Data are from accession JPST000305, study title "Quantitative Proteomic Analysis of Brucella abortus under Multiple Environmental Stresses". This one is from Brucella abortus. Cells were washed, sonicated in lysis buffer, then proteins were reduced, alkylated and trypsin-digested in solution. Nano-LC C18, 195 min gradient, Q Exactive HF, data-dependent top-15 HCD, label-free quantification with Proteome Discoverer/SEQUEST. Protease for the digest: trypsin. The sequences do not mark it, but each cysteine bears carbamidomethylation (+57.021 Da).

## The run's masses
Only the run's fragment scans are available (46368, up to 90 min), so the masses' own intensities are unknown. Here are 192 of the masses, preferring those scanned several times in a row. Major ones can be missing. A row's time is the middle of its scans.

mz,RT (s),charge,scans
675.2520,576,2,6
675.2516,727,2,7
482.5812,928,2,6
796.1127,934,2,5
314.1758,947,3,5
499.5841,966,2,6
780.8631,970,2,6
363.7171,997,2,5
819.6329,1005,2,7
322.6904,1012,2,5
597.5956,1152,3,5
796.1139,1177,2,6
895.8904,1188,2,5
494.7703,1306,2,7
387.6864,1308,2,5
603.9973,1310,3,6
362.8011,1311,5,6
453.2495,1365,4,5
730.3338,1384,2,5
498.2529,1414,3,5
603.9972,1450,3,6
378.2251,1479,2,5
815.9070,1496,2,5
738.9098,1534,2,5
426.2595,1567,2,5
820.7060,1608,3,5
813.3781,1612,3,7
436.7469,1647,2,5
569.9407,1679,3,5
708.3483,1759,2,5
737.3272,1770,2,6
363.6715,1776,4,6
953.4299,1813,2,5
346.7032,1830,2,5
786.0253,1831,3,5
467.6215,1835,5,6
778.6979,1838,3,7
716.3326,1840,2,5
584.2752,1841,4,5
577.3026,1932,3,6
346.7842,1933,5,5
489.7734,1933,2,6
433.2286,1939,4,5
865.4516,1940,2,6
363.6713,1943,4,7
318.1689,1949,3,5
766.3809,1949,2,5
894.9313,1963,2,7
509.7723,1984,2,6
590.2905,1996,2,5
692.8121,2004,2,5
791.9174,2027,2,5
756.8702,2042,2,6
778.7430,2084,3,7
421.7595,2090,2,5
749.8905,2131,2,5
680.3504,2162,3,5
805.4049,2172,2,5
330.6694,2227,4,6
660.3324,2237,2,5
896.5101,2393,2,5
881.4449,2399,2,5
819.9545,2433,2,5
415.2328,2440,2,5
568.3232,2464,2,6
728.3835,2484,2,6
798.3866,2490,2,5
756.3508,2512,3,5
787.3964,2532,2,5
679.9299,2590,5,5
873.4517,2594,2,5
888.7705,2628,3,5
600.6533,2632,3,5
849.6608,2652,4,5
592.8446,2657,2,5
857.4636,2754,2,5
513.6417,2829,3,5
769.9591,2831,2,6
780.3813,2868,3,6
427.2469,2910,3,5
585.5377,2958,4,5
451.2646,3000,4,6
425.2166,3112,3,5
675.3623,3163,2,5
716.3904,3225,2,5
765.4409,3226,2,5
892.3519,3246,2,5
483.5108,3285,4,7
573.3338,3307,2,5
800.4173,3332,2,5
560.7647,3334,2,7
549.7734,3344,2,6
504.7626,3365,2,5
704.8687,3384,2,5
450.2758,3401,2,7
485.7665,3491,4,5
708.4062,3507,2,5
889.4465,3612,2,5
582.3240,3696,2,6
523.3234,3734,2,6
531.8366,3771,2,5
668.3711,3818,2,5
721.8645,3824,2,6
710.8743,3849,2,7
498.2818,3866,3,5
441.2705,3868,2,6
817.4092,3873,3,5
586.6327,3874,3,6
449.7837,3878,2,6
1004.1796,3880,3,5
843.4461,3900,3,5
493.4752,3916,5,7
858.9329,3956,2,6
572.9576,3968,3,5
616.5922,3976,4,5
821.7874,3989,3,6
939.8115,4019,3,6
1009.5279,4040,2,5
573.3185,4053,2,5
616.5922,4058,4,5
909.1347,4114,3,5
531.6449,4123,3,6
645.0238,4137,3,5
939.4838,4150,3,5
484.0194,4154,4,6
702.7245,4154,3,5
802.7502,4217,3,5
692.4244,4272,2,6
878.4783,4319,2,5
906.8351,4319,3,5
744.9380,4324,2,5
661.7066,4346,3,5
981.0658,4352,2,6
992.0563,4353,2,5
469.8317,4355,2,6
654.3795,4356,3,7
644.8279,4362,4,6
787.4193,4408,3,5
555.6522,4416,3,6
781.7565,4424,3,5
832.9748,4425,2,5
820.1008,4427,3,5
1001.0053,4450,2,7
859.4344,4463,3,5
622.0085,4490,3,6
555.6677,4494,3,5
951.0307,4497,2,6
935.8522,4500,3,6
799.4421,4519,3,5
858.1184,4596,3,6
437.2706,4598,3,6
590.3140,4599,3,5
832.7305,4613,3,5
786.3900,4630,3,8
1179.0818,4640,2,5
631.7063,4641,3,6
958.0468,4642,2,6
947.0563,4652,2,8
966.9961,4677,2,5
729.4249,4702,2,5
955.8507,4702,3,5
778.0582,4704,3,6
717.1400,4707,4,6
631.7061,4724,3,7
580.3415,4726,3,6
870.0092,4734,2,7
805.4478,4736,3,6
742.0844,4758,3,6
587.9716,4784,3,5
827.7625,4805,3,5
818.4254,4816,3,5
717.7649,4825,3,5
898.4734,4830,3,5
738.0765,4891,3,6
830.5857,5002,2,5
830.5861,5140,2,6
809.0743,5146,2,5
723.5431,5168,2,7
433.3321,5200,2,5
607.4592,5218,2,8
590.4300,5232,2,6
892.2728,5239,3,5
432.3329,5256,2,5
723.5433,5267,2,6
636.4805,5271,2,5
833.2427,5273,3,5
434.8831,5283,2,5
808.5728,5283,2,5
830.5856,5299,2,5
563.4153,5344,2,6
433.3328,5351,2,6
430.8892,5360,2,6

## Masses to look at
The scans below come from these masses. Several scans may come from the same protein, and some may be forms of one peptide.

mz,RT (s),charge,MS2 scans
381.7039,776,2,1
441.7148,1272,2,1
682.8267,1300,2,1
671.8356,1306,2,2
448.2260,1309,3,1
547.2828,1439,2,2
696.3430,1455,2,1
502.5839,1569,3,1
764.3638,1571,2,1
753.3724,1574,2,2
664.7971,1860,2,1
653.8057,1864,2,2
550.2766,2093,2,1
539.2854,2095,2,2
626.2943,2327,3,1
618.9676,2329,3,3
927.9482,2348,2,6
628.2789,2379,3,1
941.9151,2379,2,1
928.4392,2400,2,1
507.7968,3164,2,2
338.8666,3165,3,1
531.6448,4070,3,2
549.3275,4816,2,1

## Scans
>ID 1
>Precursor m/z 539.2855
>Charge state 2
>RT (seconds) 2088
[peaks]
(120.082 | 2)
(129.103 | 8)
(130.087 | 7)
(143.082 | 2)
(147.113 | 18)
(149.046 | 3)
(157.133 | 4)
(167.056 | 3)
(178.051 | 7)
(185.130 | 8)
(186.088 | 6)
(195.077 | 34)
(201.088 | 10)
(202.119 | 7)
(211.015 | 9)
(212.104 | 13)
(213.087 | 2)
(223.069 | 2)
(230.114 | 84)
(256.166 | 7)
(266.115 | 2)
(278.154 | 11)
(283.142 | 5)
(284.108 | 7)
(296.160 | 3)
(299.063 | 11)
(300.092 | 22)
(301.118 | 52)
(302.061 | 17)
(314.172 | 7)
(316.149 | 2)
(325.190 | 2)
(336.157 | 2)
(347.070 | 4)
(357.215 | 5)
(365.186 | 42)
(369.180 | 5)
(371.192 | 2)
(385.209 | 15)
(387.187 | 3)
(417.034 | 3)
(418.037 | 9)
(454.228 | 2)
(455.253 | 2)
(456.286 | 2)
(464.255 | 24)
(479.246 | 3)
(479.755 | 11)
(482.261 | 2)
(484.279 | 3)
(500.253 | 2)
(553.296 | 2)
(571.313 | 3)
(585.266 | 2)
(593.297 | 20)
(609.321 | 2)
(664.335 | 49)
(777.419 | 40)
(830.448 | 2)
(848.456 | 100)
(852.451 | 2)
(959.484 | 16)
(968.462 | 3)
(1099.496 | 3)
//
Peptide: TQALAEVSMK
Conf.: near certain, 99%
Peak labels: 129.103: y1-H2O | 130.087: y1-NH3 | 147.113: y1 | 157.133: internal AL-CO | 185.130: internal AL | 201.088: internal AE | 202.119: a2 | 212.104: b2-H2O | 213.087: b2-NH3 | 230.114: b2 | 256.166: internal ALA | 278.154: y2 | 283.142: b3-H2O | 296.160: internal LAE-H2O | 314.172: internal LAE | 316.149: internal EVS | 365.186: y3 | 385.209: internal ALAE | 387.187: internal AEVS | 464.255: y4 | 479.755: y9-H2O++ | 593.297: y5 | 664.335: y6 | 777.419: y7 | 830.448: y8-H2O | 848.456: y8 | 959.484: y9-NH3

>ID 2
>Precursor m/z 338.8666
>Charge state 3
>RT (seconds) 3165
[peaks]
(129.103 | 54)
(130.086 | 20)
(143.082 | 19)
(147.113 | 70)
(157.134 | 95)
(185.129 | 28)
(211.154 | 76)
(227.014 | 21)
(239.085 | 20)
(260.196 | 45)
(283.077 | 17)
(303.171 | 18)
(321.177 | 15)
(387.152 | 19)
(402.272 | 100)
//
Peptide: AIEDAIAALK
Conf.: very likely, 90%
Peak labels: 129.103: y1-H2O | 130.086: y1-NH3 | 143.082: internal AA | 147.113: y1 | 157.134: a2 | 185.129: b2 | 260.196: y2 | 402.272: y4

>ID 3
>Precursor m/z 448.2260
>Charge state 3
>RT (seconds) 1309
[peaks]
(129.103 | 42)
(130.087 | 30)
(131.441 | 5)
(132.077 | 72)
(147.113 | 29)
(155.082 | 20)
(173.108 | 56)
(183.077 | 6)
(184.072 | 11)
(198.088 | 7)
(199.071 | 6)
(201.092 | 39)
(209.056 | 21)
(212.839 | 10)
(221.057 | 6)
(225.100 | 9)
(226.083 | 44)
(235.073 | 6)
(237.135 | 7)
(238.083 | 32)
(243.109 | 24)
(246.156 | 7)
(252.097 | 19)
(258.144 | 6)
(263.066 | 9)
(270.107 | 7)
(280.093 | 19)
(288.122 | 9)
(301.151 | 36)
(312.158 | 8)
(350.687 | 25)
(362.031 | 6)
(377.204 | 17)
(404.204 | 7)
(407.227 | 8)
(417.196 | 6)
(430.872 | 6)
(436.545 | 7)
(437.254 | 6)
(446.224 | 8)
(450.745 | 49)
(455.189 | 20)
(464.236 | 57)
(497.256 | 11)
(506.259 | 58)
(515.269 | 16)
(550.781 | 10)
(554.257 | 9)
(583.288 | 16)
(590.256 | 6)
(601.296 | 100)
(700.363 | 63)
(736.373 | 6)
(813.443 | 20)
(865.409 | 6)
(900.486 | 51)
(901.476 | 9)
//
Peptide: NQAESLVHSTEK
Conf.: near certain, 99%
Peak labels: 129.103: y1-H2O | 130.087: y1-NH3 | 147.113: y1 | 225.100: b2-H2O | 226.083: b2-NH3 | 237.135: internal VH | 243.109: b2 | 258.144: y2-H2O | 270.107: internal AES-H2O | 288.122: internal AES | 301.151: y5++ | 350.687: y6++ | 377.204: y3 | 407.227: y7++ | 437.254: internal SLVH | 446.224: y4-H2O | 450.745: y8++ | 455.189: internal HSTE | 464.236: y4 | 506.259: y9-H2O++ | 515.269: y9++ | 550.781: y10++ | 583.288: y5-H2O | 601.296: y5 | 700.363: y6 | 813.443: y7 | 900.486: y8

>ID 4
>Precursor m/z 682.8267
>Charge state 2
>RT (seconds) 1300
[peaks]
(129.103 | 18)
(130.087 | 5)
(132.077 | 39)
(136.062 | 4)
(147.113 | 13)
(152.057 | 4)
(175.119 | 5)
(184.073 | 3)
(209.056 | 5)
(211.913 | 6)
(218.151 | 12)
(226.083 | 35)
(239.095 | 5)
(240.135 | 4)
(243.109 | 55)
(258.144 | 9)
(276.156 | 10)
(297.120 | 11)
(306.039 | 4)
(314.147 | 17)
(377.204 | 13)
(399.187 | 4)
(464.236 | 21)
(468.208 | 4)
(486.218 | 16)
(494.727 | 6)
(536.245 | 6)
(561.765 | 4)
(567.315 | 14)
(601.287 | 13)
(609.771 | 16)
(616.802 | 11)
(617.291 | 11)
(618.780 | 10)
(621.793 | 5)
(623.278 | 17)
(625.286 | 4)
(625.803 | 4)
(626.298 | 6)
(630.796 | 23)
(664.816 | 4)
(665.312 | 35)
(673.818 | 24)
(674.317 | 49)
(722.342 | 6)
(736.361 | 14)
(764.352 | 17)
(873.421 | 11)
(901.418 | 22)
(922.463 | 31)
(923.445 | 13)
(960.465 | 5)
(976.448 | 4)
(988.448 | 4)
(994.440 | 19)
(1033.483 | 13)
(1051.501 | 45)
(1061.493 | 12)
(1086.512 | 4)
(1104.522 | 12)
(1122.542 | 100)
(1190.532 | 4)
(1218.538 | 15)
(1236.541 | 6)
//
Peptide: unidentified

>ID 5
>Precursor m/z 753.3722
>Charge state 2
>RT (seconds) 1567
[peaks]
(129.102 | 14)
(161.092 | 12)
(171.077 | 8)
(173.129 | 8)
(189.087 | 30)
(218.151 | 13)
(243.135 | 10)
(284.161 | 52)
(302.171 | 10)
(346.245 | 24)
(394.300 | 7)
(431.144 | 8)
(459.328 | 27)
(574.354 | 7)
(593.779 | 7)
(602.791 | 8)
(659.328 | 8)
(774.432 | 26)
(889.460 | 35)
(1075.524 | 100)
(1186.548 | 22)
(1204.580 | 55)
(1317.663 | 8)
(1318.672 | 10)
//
Peptide: TSLEGEDAEDIKAK
Conf.: near certain, 99%
Peak labels: 129.102: y1-H2O | 161.092: a2 | 171.077: b2-H2O | 189.087: b2 | 218.151: y2 | 243.135: internal LE | 284.161: b3-H2O | 302.171: b3 | 346.245: y3 | 431.144: internal EGED | 459.328: y4 | 574.354: y5 | 593.779: y11-H2O++ | 602.791: y11++ | 659.328: y12++ | 774.432: y7 | 889.460: y8 | 1075.524: y10 | 1186.548: y11-H2O | 1204.580: y11 | 1317.663: y12 | 1318.672: y12 isotope

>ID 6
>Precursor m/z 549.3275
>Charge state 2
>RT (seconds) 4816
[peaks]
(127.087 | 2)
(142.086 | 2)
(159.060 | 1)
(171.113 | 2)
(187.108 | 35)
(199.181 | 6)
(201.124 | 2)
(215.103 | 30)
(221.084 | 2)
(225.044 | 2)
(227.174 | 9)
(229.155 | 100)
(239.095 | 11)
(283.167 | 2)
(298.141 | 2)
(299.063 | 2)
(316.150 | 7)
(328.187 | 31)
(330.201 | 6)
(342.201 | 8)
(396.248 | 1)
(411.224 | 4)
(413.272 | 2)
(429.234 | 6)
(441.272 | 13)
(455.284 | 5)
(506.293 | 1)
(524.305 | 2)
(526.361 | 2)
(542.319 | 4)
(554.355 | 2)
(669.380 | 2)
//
Peptide: DVLLLDVTPL
Conf.: near certain, 99%
Peak labels: 187.108: a2 | 199.181: internal LL-CO | 201.124: internal VT | 215.103: b2 | 227.174: internal LL | 229.155: y2 | 298.141: internal DVT-H2O | 316.150: internal DVT | 328.187: b3 | 330.201: y3 | 342.201: internal LLD | 429.234: internal LDVT | 441.272: b4 | 455.284: internal LLLD | 526.361: a5 | 554.355: b5 | 669.380: b6

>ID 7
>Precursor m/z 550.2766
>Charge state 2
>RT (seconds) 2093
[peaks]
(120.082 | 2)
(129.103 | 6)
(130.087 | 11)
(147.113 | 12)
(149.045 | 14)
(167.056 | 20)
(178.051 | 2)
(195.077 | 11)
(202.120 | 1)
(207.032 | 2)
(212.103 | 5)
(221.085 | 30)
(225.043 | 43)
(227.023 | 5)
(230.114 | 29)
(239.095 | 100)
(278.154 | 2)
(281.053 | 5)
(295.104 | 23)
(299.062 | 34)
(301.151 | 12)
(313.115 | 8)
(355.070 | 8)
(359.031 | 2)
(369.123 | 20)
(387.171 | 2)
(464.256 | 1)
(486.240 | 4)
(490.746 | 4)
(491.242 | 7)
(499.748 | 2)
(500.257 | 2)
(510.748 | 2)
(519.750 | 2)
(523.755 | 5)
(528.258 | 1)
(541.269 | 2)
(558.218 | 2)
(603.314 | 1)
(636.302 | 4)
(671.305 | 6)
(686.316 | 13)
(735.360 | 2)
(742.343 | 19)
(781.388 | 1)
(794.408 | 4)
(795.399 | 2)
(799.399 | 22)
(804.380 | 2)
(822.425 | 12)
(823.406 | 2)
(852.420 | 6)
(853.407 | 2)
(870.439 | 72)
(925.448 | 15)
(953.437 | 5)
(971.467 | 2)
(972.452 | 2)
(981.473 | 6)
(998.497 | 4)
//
Compared with scan 1, this peptide measures about 21.98 Da heavier. Shared peaks include scan 1's b2, y1, y2 and y4. Moved by the same mass: that scan's y6 to 686.316, y7 to 799.399, y8 to 870.439.
Peptide: TQALAEVSMK and a sodium ion in place of a proton (+21.982 Da), position not fixed by the fragments
Conf.: very likely, 90%
Peak labels: 129.103: y1-H2O | 130.087: y1-NH3 | 147.113: y1 | 202.120: a2 | 212.103: b2-H2O | 230.114: b2 | 278.154: y2 | 301.151: b3 | 464.256: y4 | 490.746: y9-H2O++ | 491.242: y9-NH3++ | 499.748: y9++ | 541.269: p-H2O++ | 636.302: b6 | 686.316: y6 | 735.360: b7 | 781.388: y7-H2O | 799.399: y7 | 804.380: b8-H2O | 852.420: y8-H2O | 853.407: y8-NH3 | 870.439: y8 | 925.448: a9 | 953.437: b9 | 981.473: y9-NH3 | 998.497: y9

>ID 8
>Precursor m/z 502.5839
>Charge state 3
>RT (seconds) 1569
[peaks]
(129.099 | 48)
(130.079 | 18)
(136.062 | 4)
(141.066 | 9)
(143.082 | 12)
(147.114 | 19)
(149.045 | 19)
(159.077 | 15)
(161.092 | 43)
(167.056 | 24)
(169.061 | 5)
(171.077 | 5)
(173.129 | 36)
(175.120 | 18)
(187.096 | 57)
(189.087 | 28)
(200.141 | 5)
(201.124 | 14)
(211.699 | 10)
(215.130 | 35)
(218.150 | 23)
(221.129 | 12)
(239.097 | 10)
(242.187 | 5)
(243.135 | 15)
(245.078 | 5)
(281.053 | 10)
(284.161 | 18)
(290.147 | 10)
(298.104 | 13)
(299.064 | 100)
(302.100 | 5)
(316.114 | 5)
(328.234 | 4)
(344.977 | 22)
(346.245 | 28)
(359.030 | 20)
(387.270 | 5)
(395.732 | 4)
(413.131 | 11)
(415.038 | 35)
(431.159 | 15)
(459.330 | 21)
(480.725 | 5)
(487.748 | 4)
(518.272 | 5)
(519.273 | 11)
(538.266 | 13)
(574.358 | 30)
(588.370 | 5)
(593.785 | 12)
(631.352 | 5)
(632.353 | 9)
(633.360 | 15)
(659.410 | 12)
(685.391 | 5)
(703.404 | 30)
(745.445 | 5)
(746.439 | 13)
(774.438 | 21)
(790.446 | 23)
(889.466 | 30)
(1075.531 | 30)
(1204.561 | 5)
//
Same neutral mass as scan 5, at another charge and at about the same time. Recurring here: that scan's y2, y3, y4, y5, y7, y8, y10 and y11.
Peptide: TSLEGEDAEDIKAK
Conf.: near certain, 99%
Peak labels: 147.114: y1 | 161.092: a2 | 171.077: b2-H2O | 189.087: b2 | 200.141: y2-H2O | 201.124: y2-NH3 | 218.150: y2 | 284.161: b3-H2O | 298.104: internal EGE-H2O | 302.100: internal GED | 316.114: internal EGE | 328.234: y3-H2O | 346.245: y3 | 459.330: y4 | 538.266: y10++ | 574.358: y5 | 593.785: y11-H2O++ | 685.391: y6-H2O | 703.404: y6 | 774.438: y7 | 889.466: y8 | 1075.531: y10 | 1204.561: y11

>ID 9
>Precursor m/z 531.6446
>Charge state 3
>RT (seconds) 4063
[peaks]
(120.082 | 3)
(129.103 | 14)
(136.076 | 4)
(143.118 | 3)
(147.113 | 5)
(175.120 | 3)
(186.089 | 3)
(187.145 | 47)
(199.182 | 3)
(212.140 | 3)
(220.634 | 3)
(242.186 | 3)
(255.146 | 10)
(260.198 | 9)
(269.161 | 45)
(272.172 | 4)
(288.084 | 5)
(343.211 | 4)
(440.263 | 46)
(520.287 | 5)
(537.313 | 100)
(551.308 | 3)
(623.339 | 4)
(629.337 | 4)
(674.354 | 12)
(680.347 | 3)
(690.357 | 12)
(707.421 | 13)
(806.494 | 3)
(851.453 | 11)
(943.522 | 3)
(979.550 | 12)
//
Peptide: LLGQFDLVGIPPAPR
Conf.: near certain, 99%
Peak labels: 120.082: immonium F | 175.120: y1 | 186.089: internal GQ | 199.182: a2 | 220.634: y4++ | 255.146: y2-NH3 | 269.161: y5++ | 272.172: y2 | 343.211: y3 | 440.263: y4 | 520.287: y5-NH3 | 537.313: y5 | 674.354: b6 | 707.421: y7 | 806.494: y8 | 943.522: b9

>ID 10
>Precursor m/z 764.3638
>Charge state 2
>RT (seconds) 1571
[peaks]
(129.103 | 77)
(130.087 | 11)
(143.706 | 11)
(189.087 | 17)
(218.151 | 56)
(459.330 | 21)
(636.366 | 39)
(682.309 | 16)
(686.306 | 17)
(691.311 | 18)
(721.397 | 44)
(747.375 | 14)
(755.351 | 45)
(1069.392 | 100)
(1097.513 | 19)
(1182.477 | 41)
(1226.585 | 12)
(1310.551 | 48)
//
Peptide: TSLEGEDAEDIKAK and a sodium ion in place of a proton (+21.982 Da), position not fixed by the fragments
Conf.: toss-up, 40%
Close rivals: other (toss-up, 60%)
Peak labels: 129.103: y1-H2O | 130.087: y1-NH3 | 189.087: b2 | 218.151: y2 | 459.330: y4 | 682.309: b13-H2O++ | 691.311: b13++ | 755.351: p-H2O++ | 1069.392: b10 | 1097.513: y10 | 1182.477: b11

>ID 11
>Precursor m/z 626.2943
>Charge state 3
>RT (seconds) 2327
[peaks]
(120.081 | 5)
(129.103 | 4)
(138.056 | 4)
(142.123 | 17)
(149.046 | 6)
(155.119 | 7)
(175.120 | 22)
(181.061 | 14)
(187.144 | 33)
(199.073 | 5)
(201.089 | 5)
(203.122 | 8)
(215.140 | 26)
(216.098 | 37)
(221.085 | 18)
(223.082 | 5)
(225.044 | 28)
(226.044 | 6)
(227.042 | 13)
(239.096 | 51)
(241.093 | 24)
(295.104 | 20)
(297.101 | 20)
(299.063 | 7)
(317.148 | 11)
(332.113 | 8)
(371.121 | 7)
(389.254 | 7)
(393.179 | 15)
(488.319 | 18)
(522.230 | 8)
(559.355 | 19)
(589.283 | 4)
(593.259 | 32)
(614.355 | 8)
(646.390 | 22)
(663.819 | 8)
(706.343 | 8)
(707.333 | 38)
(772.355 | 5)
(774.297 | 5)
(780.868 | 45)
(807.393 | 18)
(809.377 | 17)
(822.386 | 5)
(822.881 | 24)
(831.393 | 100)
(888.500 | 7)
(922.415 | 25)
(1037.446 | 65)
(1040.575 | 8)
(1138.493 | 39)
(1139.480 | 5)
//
Peptide: SQTFSTAEDNQSAVTIR, carrying a sodium ion in place of a proton (+21.982 Da) at an undetermined site
Conf.: very likely, 90%
Peak labels: 120.081: immonium F | 175.120: y1 | 199.073: b2-NH3 | 216.098: b2 | 317.148: b3 | 389.254: y3 | 488.319: y4 | 559.355: y5 | 646.390: y6 | 663.819: y12++ | 707.333: y13++ | 772.355: y14-NH3++ | 780.868: y14++ | 822.386: y15-H2O++ | 822.881: y15-NH3++ | 831.393: y15++ | 888.500: y8

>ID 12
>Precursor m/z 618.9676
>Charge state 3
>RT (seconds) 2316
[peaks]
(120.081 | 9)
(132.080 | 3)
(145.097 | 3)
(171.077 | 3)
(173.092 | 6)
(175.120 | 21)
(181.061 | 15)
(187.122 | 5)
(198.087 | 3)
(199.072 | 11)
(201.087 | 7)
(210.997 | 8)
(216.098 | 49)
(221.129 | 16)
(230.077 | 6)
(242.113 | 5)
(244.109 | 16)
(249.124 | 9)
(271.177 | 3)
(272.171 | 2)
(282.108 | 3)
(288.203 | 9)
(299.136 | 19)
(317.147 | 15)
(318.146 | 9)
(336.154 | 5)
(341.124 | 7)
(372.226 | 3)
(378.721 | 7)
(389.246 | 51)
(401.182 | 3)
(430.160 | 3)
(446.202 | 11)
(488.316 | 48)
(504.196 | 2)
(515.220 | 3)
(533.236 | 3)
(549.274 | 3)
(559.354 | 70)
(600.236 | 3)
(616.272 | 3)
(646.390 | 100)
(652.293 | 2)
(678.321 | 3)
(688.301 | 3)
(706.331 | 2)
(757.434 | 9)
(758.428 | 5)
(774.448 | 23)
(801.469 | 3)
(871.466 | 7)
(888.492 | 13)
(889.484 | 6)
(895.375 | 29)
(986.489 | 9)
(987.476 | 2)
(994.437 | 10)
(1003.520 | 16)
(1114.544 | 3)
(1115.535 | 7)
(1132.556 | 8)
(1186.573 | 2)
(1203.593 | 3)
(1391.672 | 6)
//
Compared with scan 11, the neutral mass is about 21.98 Da lighter. The peaks in common include scan 11's b2, b3, y1, y3, y4, y5, y6 and y8.
Peptide: SQTFSTAEDNQSAVTIR
Conf.: near certain, 99%
Peak labels: 120.081: immonium F | 145.097: internal TA-CO | 173.092: internal TA | 175.120: y1 | 198.087: b2-H2O | 199.072: b2-NH3 | 201.087: internal AE | 216.098: b2 | 221.129: internal TF-CO | 230.077: internal DN | 249.124: internal TF | 271.177: y2-NH3 | 288.203: y2 | 299.136: b3-H2O | 317.147: b3 | 318.146: internal TFS-H2O | 336.154: internal TFS | 372.226: y3-NH3 | 378.721: y7-H2O++ | 389.246: y3 | 430.160: internal AEDN | 446.202: b4-H2O | 488.316: y4 | 533.236: b5-H2O | 559.354: y5 | 646.390: y6 | 652.293: b6 | 757.434: y7-NH3 | 774.448: y7 | 871.466: y8-NH3 | 888.492: y8 | 986.489: y9-NH3 | 1003.520: y9 | 1114.544: y10-H2O | 1115.535: y10-NH3 | 1132.556: y10 | 1186.573: y11-NH3 | 1203.593: y11 | 1391.672: y13
Probably co-isolated: GWVGCEYNPR, charge 2, m/z 619.28; its peaks: 244.109: b2 | 272.171: y2 | 549.274: y4 | 678.321: y5 | 895.375: y7 | 994.437: y8

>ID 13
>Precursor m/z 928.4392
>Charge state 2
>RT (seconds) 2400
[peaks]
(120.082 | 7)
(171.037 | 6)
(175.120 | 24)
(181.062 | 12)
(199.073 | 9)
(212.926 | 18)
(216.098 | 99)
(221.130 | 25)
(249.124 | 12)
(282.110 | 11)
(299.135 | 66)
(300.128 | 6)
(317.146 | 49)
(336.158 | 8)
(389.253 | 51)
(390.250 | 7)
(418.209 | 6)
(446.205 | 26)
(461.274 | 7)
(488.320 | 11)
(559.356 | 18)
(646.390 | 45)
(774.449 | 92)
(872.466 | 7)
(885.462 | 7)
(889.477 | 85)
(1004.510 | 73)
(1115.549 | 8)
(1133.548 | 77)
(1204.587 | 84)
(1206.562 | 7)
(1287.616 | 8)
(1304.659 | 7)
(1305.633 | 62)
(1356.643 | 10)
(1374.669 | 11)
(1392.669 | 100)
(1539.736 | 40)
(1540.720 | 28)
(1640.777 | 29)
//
Relative to scan 12, this peptide measures about 0.98 Da heavier. The peaks in common include scan 12's b2, b3, y1, y3, y4, y5, y6 and y7. Moved by the same mass: that scan's y8 to 889.477, y9 to 1004.510, y10 to 1133.548, y11 to 1204.587, y13 to 1392.669.
Peptide: SQTFSTAEDN[Deamidated]QSAVTIR
Conf.: near certain, 99%
Peak labels: 120.082: immonium F | 175.120: y1 | 199.073: b2-NH3 | 216.098: b2 | 221.130: internal TF-CO | 249.124: internal TF | 299.135: b3-H2O | 317.146: b3 | 336.158: internal TFS | 389.253: y3 | 446.205: b4-H2O | 488.320: y4 | 559.356: y5 | 646.390: y6 | 774.449: y7 | 889.477: y8 | 1004.510: y9 | 1115.549: y10-H2O | 1133.548: y10 | 1204.587: y11 | 1287.616: y12-H2O | 1305.633: y12 | 1374.669: y13-H2O | 1392.669: y13 | 1539.736: y14 | 1640.777: y15

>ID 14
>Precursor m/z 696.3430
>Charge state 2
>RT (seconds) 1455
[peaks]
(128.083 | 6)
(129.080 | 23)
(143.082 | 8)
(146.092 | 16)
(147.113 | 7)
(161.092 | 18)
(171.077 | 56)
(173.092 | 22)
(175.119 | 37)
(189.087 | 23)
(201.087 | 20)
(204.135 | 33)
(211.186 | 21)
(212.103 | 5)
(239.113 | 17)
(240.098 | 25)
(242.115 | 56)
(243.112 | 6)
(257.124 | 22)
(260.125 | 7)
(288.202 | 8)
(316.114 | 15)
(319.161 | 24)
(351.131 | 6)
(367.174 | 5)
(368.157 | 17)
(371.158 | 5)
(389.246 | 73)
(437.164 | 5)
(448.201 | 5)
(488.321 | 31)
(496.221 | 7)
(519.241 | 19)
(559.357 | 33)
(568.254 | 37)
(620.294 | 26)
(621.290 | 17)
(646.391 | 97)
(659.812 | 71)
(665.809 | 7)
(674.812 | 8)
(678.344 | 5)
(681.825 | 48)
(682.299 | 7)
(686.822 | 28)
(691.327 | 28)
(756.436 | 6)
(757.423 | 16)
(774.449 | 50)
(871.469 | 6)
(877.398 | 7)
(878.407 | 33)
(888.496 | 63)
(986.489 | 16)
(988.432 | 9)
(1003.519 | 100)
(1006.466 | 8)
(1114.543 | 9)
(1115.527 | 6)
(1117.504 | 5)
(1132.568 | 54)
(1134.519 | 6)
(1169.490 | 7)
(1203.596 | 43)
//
Against scan 12, this peptide measures about 463.21 Da lighter. Shared peaks include scan 12's y4, y5, y6, y7, y8, y9, y10 and y11. Shifted by that mass: scan 12's b6 to 189.087 (b2 here).
Peptide: STAEDNQSAVTIR
Conf.: near certain, 99%
Peak labels: 161.092: a2 | 171.077: b2-H2O | 173.092: internal TA | 175.119: y1 | 189.087: b2 | 201.087: internal AE | 242.115: b3-H2O | 260.125: b3 | 288.202: y2 | 316.114: internal AED | 371.158: b4-H2O | 389.246: y3 | 488.321: y4 | 559.357: y5 | 646.391: y6 | 756.436: y7-H2O | 757.423: y7-NH3 | 774.449: y7 | 871.469: y8-NH3 | 888.496: y8 | 986.489: y9-NH3 | 1003.519: y9 | 1114.543: y10-H2O | 1115.527: y10-NH3 | 1132.568: y10 | 1203.596: y11

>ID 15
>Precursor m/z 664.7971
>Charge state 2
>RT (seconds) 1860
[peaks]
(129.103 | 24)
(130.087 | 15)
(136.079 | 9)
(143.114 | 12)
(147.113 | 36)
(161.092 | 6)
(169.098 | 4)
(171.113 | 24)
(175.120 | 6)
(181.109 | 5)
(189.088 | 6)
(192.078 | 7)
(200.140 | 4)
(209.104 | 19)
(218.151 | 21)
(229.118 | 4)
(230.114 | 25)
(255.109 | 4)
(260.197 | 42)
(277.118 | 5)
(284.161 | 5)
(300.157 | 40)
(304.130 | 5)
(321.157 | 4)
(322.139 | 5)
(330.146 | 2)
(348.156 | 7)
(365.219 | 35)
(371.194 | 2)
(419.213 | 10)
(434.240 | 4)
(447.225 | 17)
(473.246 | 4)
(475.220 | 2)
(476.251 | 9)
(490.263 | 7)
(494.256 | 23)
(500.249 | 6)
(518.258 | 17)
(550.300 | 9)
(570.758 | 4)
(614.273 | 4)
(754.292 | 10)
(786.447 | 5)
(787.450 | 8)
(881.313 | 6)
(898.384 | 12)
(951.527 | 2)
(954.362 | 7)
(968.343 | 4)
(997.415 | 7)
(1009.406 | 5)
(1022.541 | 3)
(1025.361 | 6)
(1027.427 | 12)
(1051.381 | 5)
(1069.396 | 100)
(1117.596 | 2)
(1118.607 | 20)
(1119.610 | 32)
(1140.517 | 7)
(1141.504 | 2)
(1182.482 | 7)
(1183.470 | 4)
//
Against scan 5, this peptide measures about 177.15 Da lighter. Shared peaks include scan 5's b2. Moved by the same mass, divided by the ion's charge: that scan's y10 to 898.384 (y8 here), y11 to 1027.427 (y9 here), y12 to 1140.517 (y10 here), y12++ to 570.758 (y10++ here).
Peptide: TSLEGEDAEDIK with a sodium ion in place of a proton (+21.982 Da); the site is not settled
Conf.: very likely, 90%
Peak labels: 129.103: y1-H2O | 130.087: y1-NH3 | 147.113: y1 | 161.092: a2 | 189.088: b2 | 260.197: y2 | 284.161: b3-H2O | 300.157: internal LEG | 570.758: y10++ | 614.273: y11++ | 754.292: b7 | 898.384: y8 | 954.362: b9 | 1009.406: y9-H2O | 1027.427: y9 | 1051.381: b10-H2O | 1069.396: b10 | 1140.517: y10 | 1182.482: b11

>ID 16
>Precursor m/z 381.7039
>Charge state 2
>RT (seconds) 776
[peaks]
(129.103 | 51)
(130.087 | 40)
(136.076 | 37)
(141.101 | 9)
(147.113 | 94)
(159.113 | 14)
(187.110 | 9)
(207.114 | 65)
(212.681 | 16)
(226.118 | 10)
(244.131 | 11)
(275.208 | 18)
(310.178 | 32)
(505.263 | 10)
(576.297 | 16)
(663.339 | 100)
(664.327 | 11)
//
Peptide: VSADDKK
Conf.: near certain, 99%
Peak labels: 129.103: y1-H2O | 130.087: y1-NH3 | 147.113: y1 | 159.113: a2 | 187.110: b2 | 244.131: y4-H2O++ | 275.208: y2 | 505.263: y4 | 576.297: y5 | 663.339: y6

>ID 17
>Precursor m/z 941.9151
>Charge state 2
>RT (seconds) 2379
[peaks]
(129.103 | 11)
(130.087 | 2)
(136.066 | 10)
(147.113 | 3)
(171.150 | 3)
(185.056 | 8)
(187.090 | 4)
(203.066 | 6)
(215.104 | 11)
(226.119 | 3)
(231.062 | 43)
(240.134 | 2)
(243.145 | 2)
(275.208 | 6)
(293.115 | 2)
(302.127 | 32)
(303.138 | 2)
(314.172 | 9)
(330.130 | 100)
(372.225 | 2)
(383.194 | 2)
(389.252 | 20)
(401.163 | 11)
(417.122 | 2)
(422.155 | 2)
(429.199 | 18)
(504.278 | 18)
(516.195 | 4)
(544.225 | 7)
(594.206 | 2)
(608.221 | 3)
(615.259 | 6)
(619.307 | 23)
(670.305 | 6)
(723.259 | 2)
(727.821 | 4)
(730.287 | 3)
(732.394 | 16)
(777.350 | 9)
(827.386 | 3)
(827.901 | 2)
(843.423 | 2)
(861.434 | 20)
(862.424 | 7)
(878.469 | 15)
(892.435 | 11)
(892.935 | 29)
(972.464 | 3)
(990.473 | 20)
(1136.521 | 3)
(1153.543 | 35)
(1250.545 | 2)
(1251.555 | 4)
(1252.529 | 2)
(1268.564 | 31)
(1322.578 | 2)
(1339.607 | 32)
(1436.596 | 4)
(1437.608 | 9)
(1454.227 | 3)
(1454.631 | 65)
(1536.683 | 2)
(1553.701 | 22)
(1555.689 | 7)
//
Peptide: DDVVDADYEEIDDNKK
Conf.: near certain, 99%
Peak labels: 129.103: y1-H2O | 130.087: y1-NH3 | 147.113: y1 | 203.066: a2 | 215.104: internal DV | 231.062: b2 | 243.145: internal NK | 275.208: y2 | 293.115: internal YE | 314.172: internal DVV | 330.130: b3 | 372.225: y3-NH3 | 389.252: y3 | 422.155: internal YEE | 429.199: b4 | 504.278: y4 | 544.225: b5 | 615.259: b6 | 619.307: y5 | 670.305: y11++ | 727.821: y12++ | 730.287: b7 | 732.394: y6 | 777.350: y13++ | 843.423: y7-H2O | 861.434: y7 | 972.464: y8-H2O | 990.473: y8 | 1136.521: y9-NH3 | 1153.543: y9 | 1250.545: y10-H2O | 1268.564: y10 | 1322.578: y11-NH3 | 1339.607: y11 | 1437.608: y12-NH3 | 1454.631: y12 | 1536.683: y13-NH3 | 1553.701: y13

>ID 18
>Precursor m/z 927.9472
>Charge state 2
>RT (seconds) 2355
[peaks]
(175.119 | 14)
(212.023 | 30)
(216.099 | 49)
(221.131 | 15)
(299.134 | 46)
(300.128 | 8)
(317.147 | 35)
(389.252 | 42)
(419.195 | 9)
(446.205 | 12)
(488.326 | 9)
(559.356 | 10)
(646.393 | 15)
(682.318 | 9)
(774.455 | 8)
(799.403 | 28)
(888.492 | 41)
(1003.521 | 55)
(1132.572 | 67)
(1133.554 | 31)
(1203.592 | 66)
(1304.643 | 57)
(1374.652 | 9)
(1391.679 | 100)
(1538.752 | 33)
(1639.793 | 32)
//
Same neutral mass as scan 12, at another charge. The peaks in common include scan 12's y5, y6, y7, y8, y9, y10, y11 and y13.
Peptide: SQTFSTAEDNQSAVTIR
Conf.: near certain, 99%
Peak labels: 175.119: y1 | 216.099: b2 | 299.134: b3-H2O | 317.147: b3 | 389.252: y3 | 446.205: b4-H2O | 488.326: y4 | 559.356: y5 | 646.393: y6 | 774.455: y7 | 888.492: y8 | 1003.521: y9 | 1132.572: y10 | 1203.592: y11 | 1304.643: y12 | 1374.652: y13-NH3 | 1391.679: y13 | 1538.752: y14 | 1639.793: y15

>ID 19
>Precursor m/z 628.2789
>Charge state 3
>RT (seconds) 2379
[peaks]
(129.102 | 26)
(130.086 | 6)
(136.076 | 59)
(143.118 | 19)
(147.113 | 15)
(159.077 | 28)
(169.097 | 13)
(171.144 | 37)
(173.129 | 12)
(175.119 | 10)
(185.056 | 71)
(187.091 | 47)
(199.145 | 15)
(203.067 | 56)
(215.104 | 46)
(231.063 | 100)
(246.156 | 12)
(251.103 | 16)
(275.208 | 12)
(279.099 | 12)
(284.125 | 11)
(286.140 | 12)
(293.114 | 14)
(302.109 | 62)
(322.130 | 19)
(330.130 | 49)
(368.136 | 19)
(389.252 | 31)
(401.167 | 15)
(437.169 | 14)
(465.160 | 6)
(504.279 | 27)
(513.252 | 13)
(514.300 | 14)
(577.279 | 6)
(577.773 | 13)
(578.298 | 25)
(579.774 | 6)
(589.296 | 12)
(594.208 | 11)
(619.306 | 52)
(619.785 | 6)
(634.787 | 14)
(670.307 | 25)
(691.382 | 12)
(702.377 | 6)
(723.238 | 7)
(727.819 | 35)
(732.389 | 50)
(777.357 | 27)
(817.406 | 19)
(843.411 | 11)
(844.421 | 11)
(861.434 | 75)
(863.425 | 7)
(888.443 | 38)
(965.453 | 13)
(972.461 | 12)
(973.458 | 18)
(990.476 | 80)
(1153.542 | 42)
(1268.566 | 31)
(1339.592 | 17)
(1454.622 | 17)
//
Same neutral mass as scan 17, in a different charge state and at about the same time. The peaks in common include that scan's y8, y9, y10, y11, y11++, y12, y12++ and y13++.
Peptide: DDVVDADYEEIDDNKK
Conf.: near certain, 99%
Peak labels: 129.102: y1-H2O | 130.086: y1-NH3 | 136.076: immonium Y | 147.113: y1 | 199.145: internal VV | 203.067: a2 | 215.104: internal DV | 231.063: b2 | 251.103: internal DY-CO | 275.208: y2 | 279.099: internal DY | 286.140: internal VDA | 293.114: internal YE | 330.130: b3 | 389.252: y3 | 401.167: internal VDAD | 465.160: internal DADY | 504.279: y4 | 577.279: y9++ | 619.306: y5 | 634.787: y10++ | 670.307: y11++ | 727.819: y12++ | 732.389: y6 | 777.357: y13++ | 861.434: y7 | 972.461: y8-H2O | 973.458: y8-NH3 | 990.476: y8 | 1153.542: y9 | 1268.566: y10 | 1339.592: y11 | 1454.622: y12

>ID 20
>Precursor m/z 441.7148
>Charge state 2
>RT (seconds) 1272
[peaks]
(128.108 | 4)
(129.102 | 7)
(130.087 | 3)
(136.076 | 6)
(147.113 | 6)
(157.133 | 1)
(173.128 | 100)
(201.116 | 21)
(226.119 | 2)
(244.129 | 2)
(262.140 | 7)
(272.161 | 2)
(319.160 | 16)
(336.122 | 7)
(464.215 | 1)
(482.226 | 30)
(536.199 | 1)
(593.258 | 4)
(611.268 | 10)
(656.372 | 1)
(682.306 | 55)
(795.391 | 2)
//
Peptide: SLAEYGDK
Conf.: near certain, 99%
Peak labels: 129.102: y1-H2O | 130.087: y1-NH3 | 136.076: immonium Y | 147.113: y1 | 173.128: a2 | 244.129: y2-H2O | 262.140: y2 | 272.161: b3 | 319.160: y3 | 336.122: internal YGD | 464.215: y4-H2O | 482.226: y4 | 593.258: y5-H2O | 611.268: y5 | 682.306: y6 | 795.391: y7

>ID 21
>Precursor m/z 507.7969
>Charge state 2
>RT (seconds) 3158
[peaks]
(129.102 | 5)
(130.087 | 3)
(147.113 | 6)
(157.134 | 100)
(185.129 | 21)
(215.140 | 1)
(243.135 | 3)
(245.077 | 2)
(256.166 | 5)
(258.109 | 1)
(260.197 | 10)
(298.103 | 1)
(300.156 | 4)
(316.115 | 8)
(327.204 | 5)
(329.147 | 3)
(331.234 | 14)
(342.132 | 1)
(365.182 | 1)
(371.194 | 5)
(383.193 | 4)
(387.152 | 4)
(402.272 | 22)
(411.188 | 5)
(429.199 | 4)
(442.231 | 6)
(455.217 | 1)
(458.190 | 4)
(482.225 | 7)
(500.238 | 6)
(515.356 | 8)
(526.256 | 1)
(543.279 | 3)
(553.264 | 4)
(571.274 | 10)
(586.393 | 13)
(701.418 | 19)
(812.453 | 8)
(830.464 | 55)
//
The same neutral mass as scan 2, in a different charge state and at about the same time. Recurring here: that scan's b2, y1, y2 and y4.
Peptide: AIEDAIAALK
Conf.: near certain, 99%
Peak labels: 129.102: y1-H2O | 130.087: y1-NH3 | 147.113: y1 | 157.134: a2 | 185.129: b2 | 215.140: internal IE-CO | 243.135: internal IE | 245.077: internal ED | 256.166: internal AIA | 260.197: y2 | 298.103: internal EDA-H2O | 300.156: internal DAI | 316.115: internal EDA | 327.204: internal AIAA | 331.234: y3 | 371.194: internal DAIA | 402.272: y4 | 411.188: b4-H2O | 429.199: b4 | 482.225: b5-H2O | 500.238: b5 | 515.356: y5 | 586.393: y6 | 701.418: y7 | 812.453: y8-H2O | 830.464: y8

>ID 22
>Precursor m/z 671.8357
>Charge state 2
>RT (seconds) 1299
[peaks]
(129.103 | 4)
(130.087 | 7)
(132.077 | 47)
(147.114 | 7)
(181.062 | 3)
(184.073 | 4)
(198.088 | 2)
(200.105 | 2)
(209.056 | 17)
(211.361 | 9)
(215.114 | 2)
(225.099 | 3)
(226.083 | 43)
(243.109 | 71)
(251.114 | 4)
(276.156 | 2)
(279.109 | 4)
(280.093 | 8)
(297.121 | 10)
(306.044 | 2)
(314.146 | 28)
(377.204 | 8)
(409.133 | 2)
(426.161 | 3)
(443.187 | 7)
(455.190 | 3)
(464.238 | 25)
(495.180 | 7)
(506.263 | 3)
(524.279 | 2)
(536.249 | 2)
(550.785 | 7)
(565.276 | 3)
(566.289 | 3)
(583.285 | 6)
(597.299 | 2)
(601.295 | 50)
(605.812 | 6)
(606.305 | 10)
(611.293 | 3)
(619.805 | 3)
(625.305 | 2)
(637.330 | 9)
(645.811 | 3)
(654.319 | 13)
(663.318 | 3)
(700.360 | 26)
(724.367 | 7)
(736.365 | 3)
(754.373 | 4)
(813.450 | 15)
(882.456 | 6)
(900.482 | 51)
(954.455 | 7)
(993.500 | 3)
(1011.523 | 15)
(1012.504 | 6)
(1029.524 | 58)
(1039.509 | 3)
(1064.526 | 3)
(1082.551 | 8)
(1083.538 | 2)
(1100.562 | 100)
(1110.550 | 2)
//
Same neutral mass as scan 3, in a different charge state and at about the same time. Shared peaks include that scan's y1, y3, y4, y5, y6, y7, y8 and y10++.
Peptide: NQAESLVHSTEK
Conf.: near certain, 99%
Peak labels: 129.103: y1-H2O | 130.087: y1-NH3 | 147.114: y1 | 200.105: internal QA | 215.114: a2 | 225.099: b2-H2O | 226.083: b2-NH3 | 243.109: b2 | 276.156: y2 | 297.121: b3-NH3 | 314.146: b3 | 377.204: y3 | 426.161: b4-NH3 | 443.187: b4 | 455.190: internal HSTE | 464.238: y4 | 506.263: y9-H2O++ | 550.785: y10++ | 583.285: y5-H2O | 601.295: y5 | 605.812: y11-H2O++ | 606.305: y11-NH3++ | 663.318: p-NH3++ | 700.360: y6 | 724.367: b7-H2O | 813.450: y7 | 900.482: y8 | 1011.523: y9-H2O | 1012.504: y9-NH3 | 1029.524: y9 | 1082.551: y10-H2O | 1083.538: y10-NH3 | 1100.562: y10

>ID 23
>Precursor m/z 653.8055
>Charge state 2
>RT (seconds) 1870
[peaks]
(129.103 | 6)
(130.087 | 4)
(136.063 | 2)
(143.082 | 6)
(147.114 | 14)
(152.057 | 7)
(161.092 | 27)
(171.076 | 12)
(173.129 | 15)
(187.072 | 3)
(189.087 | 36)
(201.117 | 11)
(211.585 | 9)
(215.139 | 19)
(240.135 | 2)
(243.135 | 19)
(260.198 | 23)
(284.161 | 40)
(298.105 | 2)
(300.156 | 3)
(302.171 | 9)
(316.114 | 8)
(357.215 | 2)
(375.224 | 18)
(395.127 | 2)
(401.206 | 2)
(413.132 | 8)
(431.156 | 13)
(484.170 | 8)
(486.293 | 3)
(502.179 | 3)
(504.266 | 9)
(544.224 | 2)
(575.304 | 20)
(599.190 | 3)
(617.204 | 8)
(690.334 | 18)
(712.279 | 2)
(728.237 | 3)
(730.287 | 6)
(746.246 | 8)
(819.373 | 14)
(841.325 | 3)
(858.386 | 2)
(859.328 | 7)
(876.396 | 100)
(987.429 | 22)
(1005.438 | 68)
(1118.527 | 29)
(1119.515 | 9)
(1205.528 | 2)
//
Against scan 15, this peptide measures about 21.98 Da lighter. Recurring here: that scan's b2, y1 and y2. Shifted by that mass: that scan's y8 to 876.396, y9 to 1005.438, y10 to 1118.527.
Peptide: TSLEGEDAEDIK
Conf.: near certain, 99%
Peak labels: 129.103: y1-H2O | 130.087: y1-NH3 | 147.114: y1 | 161.092: a2 | 171.076: b2-H2O | 187.072: internal EG | 189.087: b2 | 215.139: internal LE-CO | 243.135: internal LE | 260.198: y2 | 284.161: b3-H2O | 298.105: internal EGE-H2O | 300.156: internal LEG | 302.171: b3 | 316.114: internal EGE | 357.215: y3-H2O | 375.224: y3 | 504.266: y4 | 575.304: y5 | 690.334: y6 | 819.373: y7 | 858.386: y8-H2O | 876.396: y8 | 987.429: y9-H2O | 1005.438: y9 | 1118.527: y10

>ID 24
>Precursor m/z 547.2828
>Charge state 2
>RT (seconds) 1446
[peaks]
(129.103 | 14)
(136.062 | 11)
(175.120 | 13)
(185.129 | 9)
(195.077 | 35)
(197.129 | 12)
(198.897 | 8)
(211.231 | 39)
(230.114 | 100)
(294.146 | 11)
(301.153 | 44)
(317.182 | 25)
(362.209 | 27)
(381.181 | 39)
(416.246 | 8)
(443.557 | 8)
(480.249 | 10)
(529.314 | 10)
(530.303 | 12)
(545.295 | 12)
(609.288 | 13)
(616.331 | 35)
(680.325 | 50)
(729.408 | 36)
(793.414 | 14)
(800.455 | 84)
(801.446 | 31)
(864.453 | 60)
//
Compared with scan 1, this peptide measures about 15.99 Da heavier. The peaks in common include scan 1's b2. Shifted by that mass: scan 1's y2 to 294.146, y3 to 381.181, y4 to 480.249, y5 to 609.288, y6 to 680.325.
Peptide: TQALAEVSM[Oxidation]K
Conf.: near certain, 99%
Peak labels: 129.103: y1-H2O | 185.129: internal AL | 230.114: b2 | 294.146: y2 | 301.153: b3 | 317.182: y3-CH4SO | 381.181: y3 | 480.249: y4 | 545.295: y5-CH4SO | 609.288: y5 | 616.331: y6-CH4SO | 680.325: y6 | 793.414: y7 | 800.455: y8-CH4SO | 864.453: y8

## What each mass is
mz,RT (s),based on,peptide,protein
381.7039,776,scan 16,VSADDKK,dnaK
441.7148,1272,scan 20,SLAEYGDK,dnaK
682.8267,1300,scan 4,not assigned,-
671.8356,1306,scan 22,NQAESLVHSTEK,dnaK
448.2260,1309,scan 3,NQAESLVHSTEK,dnaK
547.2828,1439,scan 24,TQALAEVSM[Oxidation]K,dnaK
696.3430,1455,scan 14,STAEDNQSAVTIR,dnaK
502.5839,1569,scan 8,TSLEGEDAEDIKAK,dnaK
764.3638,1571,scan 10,TSLEGEDAEDIKAK with a sodium ion in place of a proton (+21.982 Da) (unlocalised) (only a guess),"dnaK, if the peptide is right"
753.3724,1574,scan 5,TSLEGEDAEDIKAK,dnaK
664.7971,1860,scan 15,"TSLEGEDAEDIK, carrying a sodium ion in place of a proton (+21.982 Da) at an undetermined site",dnaK
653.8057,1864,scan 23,TSLEGEDAEDIK,dnaK
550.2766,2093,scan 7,"TQALAEVSMK and a sodium ion in place of a proton (+21.982 Da), position not fixed by the fragments",dnaK
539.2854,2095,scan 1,TQALAEVSMK,dnaK
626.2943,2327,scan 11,SQTFSTAEDNQSAVTIR + a sodium ion in place of a proton (+21.982 Da) (site open),dnaK
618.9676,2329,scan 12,SQTFSTAEDNQSAVTIR,dnaK
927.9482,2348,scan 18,SQTFSTAEDNQSAVTIR,dnaK
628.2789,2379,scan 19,DDVVDADYEEIDDNKK,dnaK
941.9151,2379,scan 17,DDVVDADYEEIDDNKK,dnaK
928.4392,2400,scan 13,SQTFSTAEDN[Deamidated]QSAVTIR,dnaK
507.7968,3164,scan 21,AIEDAIAALK,dnaK
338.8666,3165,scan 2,AIEDAIAALK,dnaK
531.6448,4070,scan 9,LLGQFDLVGIPPAPR,dnaK
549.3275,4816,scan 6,DVLLLDVTPL,dnaK

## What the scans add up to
- Scans 1, 2, 3, 5, 6, 7, 8, 9, 11, 12, 13, 14, 15, 16, 17, 18, 19, 20, 21, 22, 23 and 24: 12 peptides of Chaperone protein DnaK (dnaK, Q57AD7). These scans cover residues 383-392, 418-434, 448-462, 532-592 and 620-635 of its 637 residues. Scan 10 may belong here too.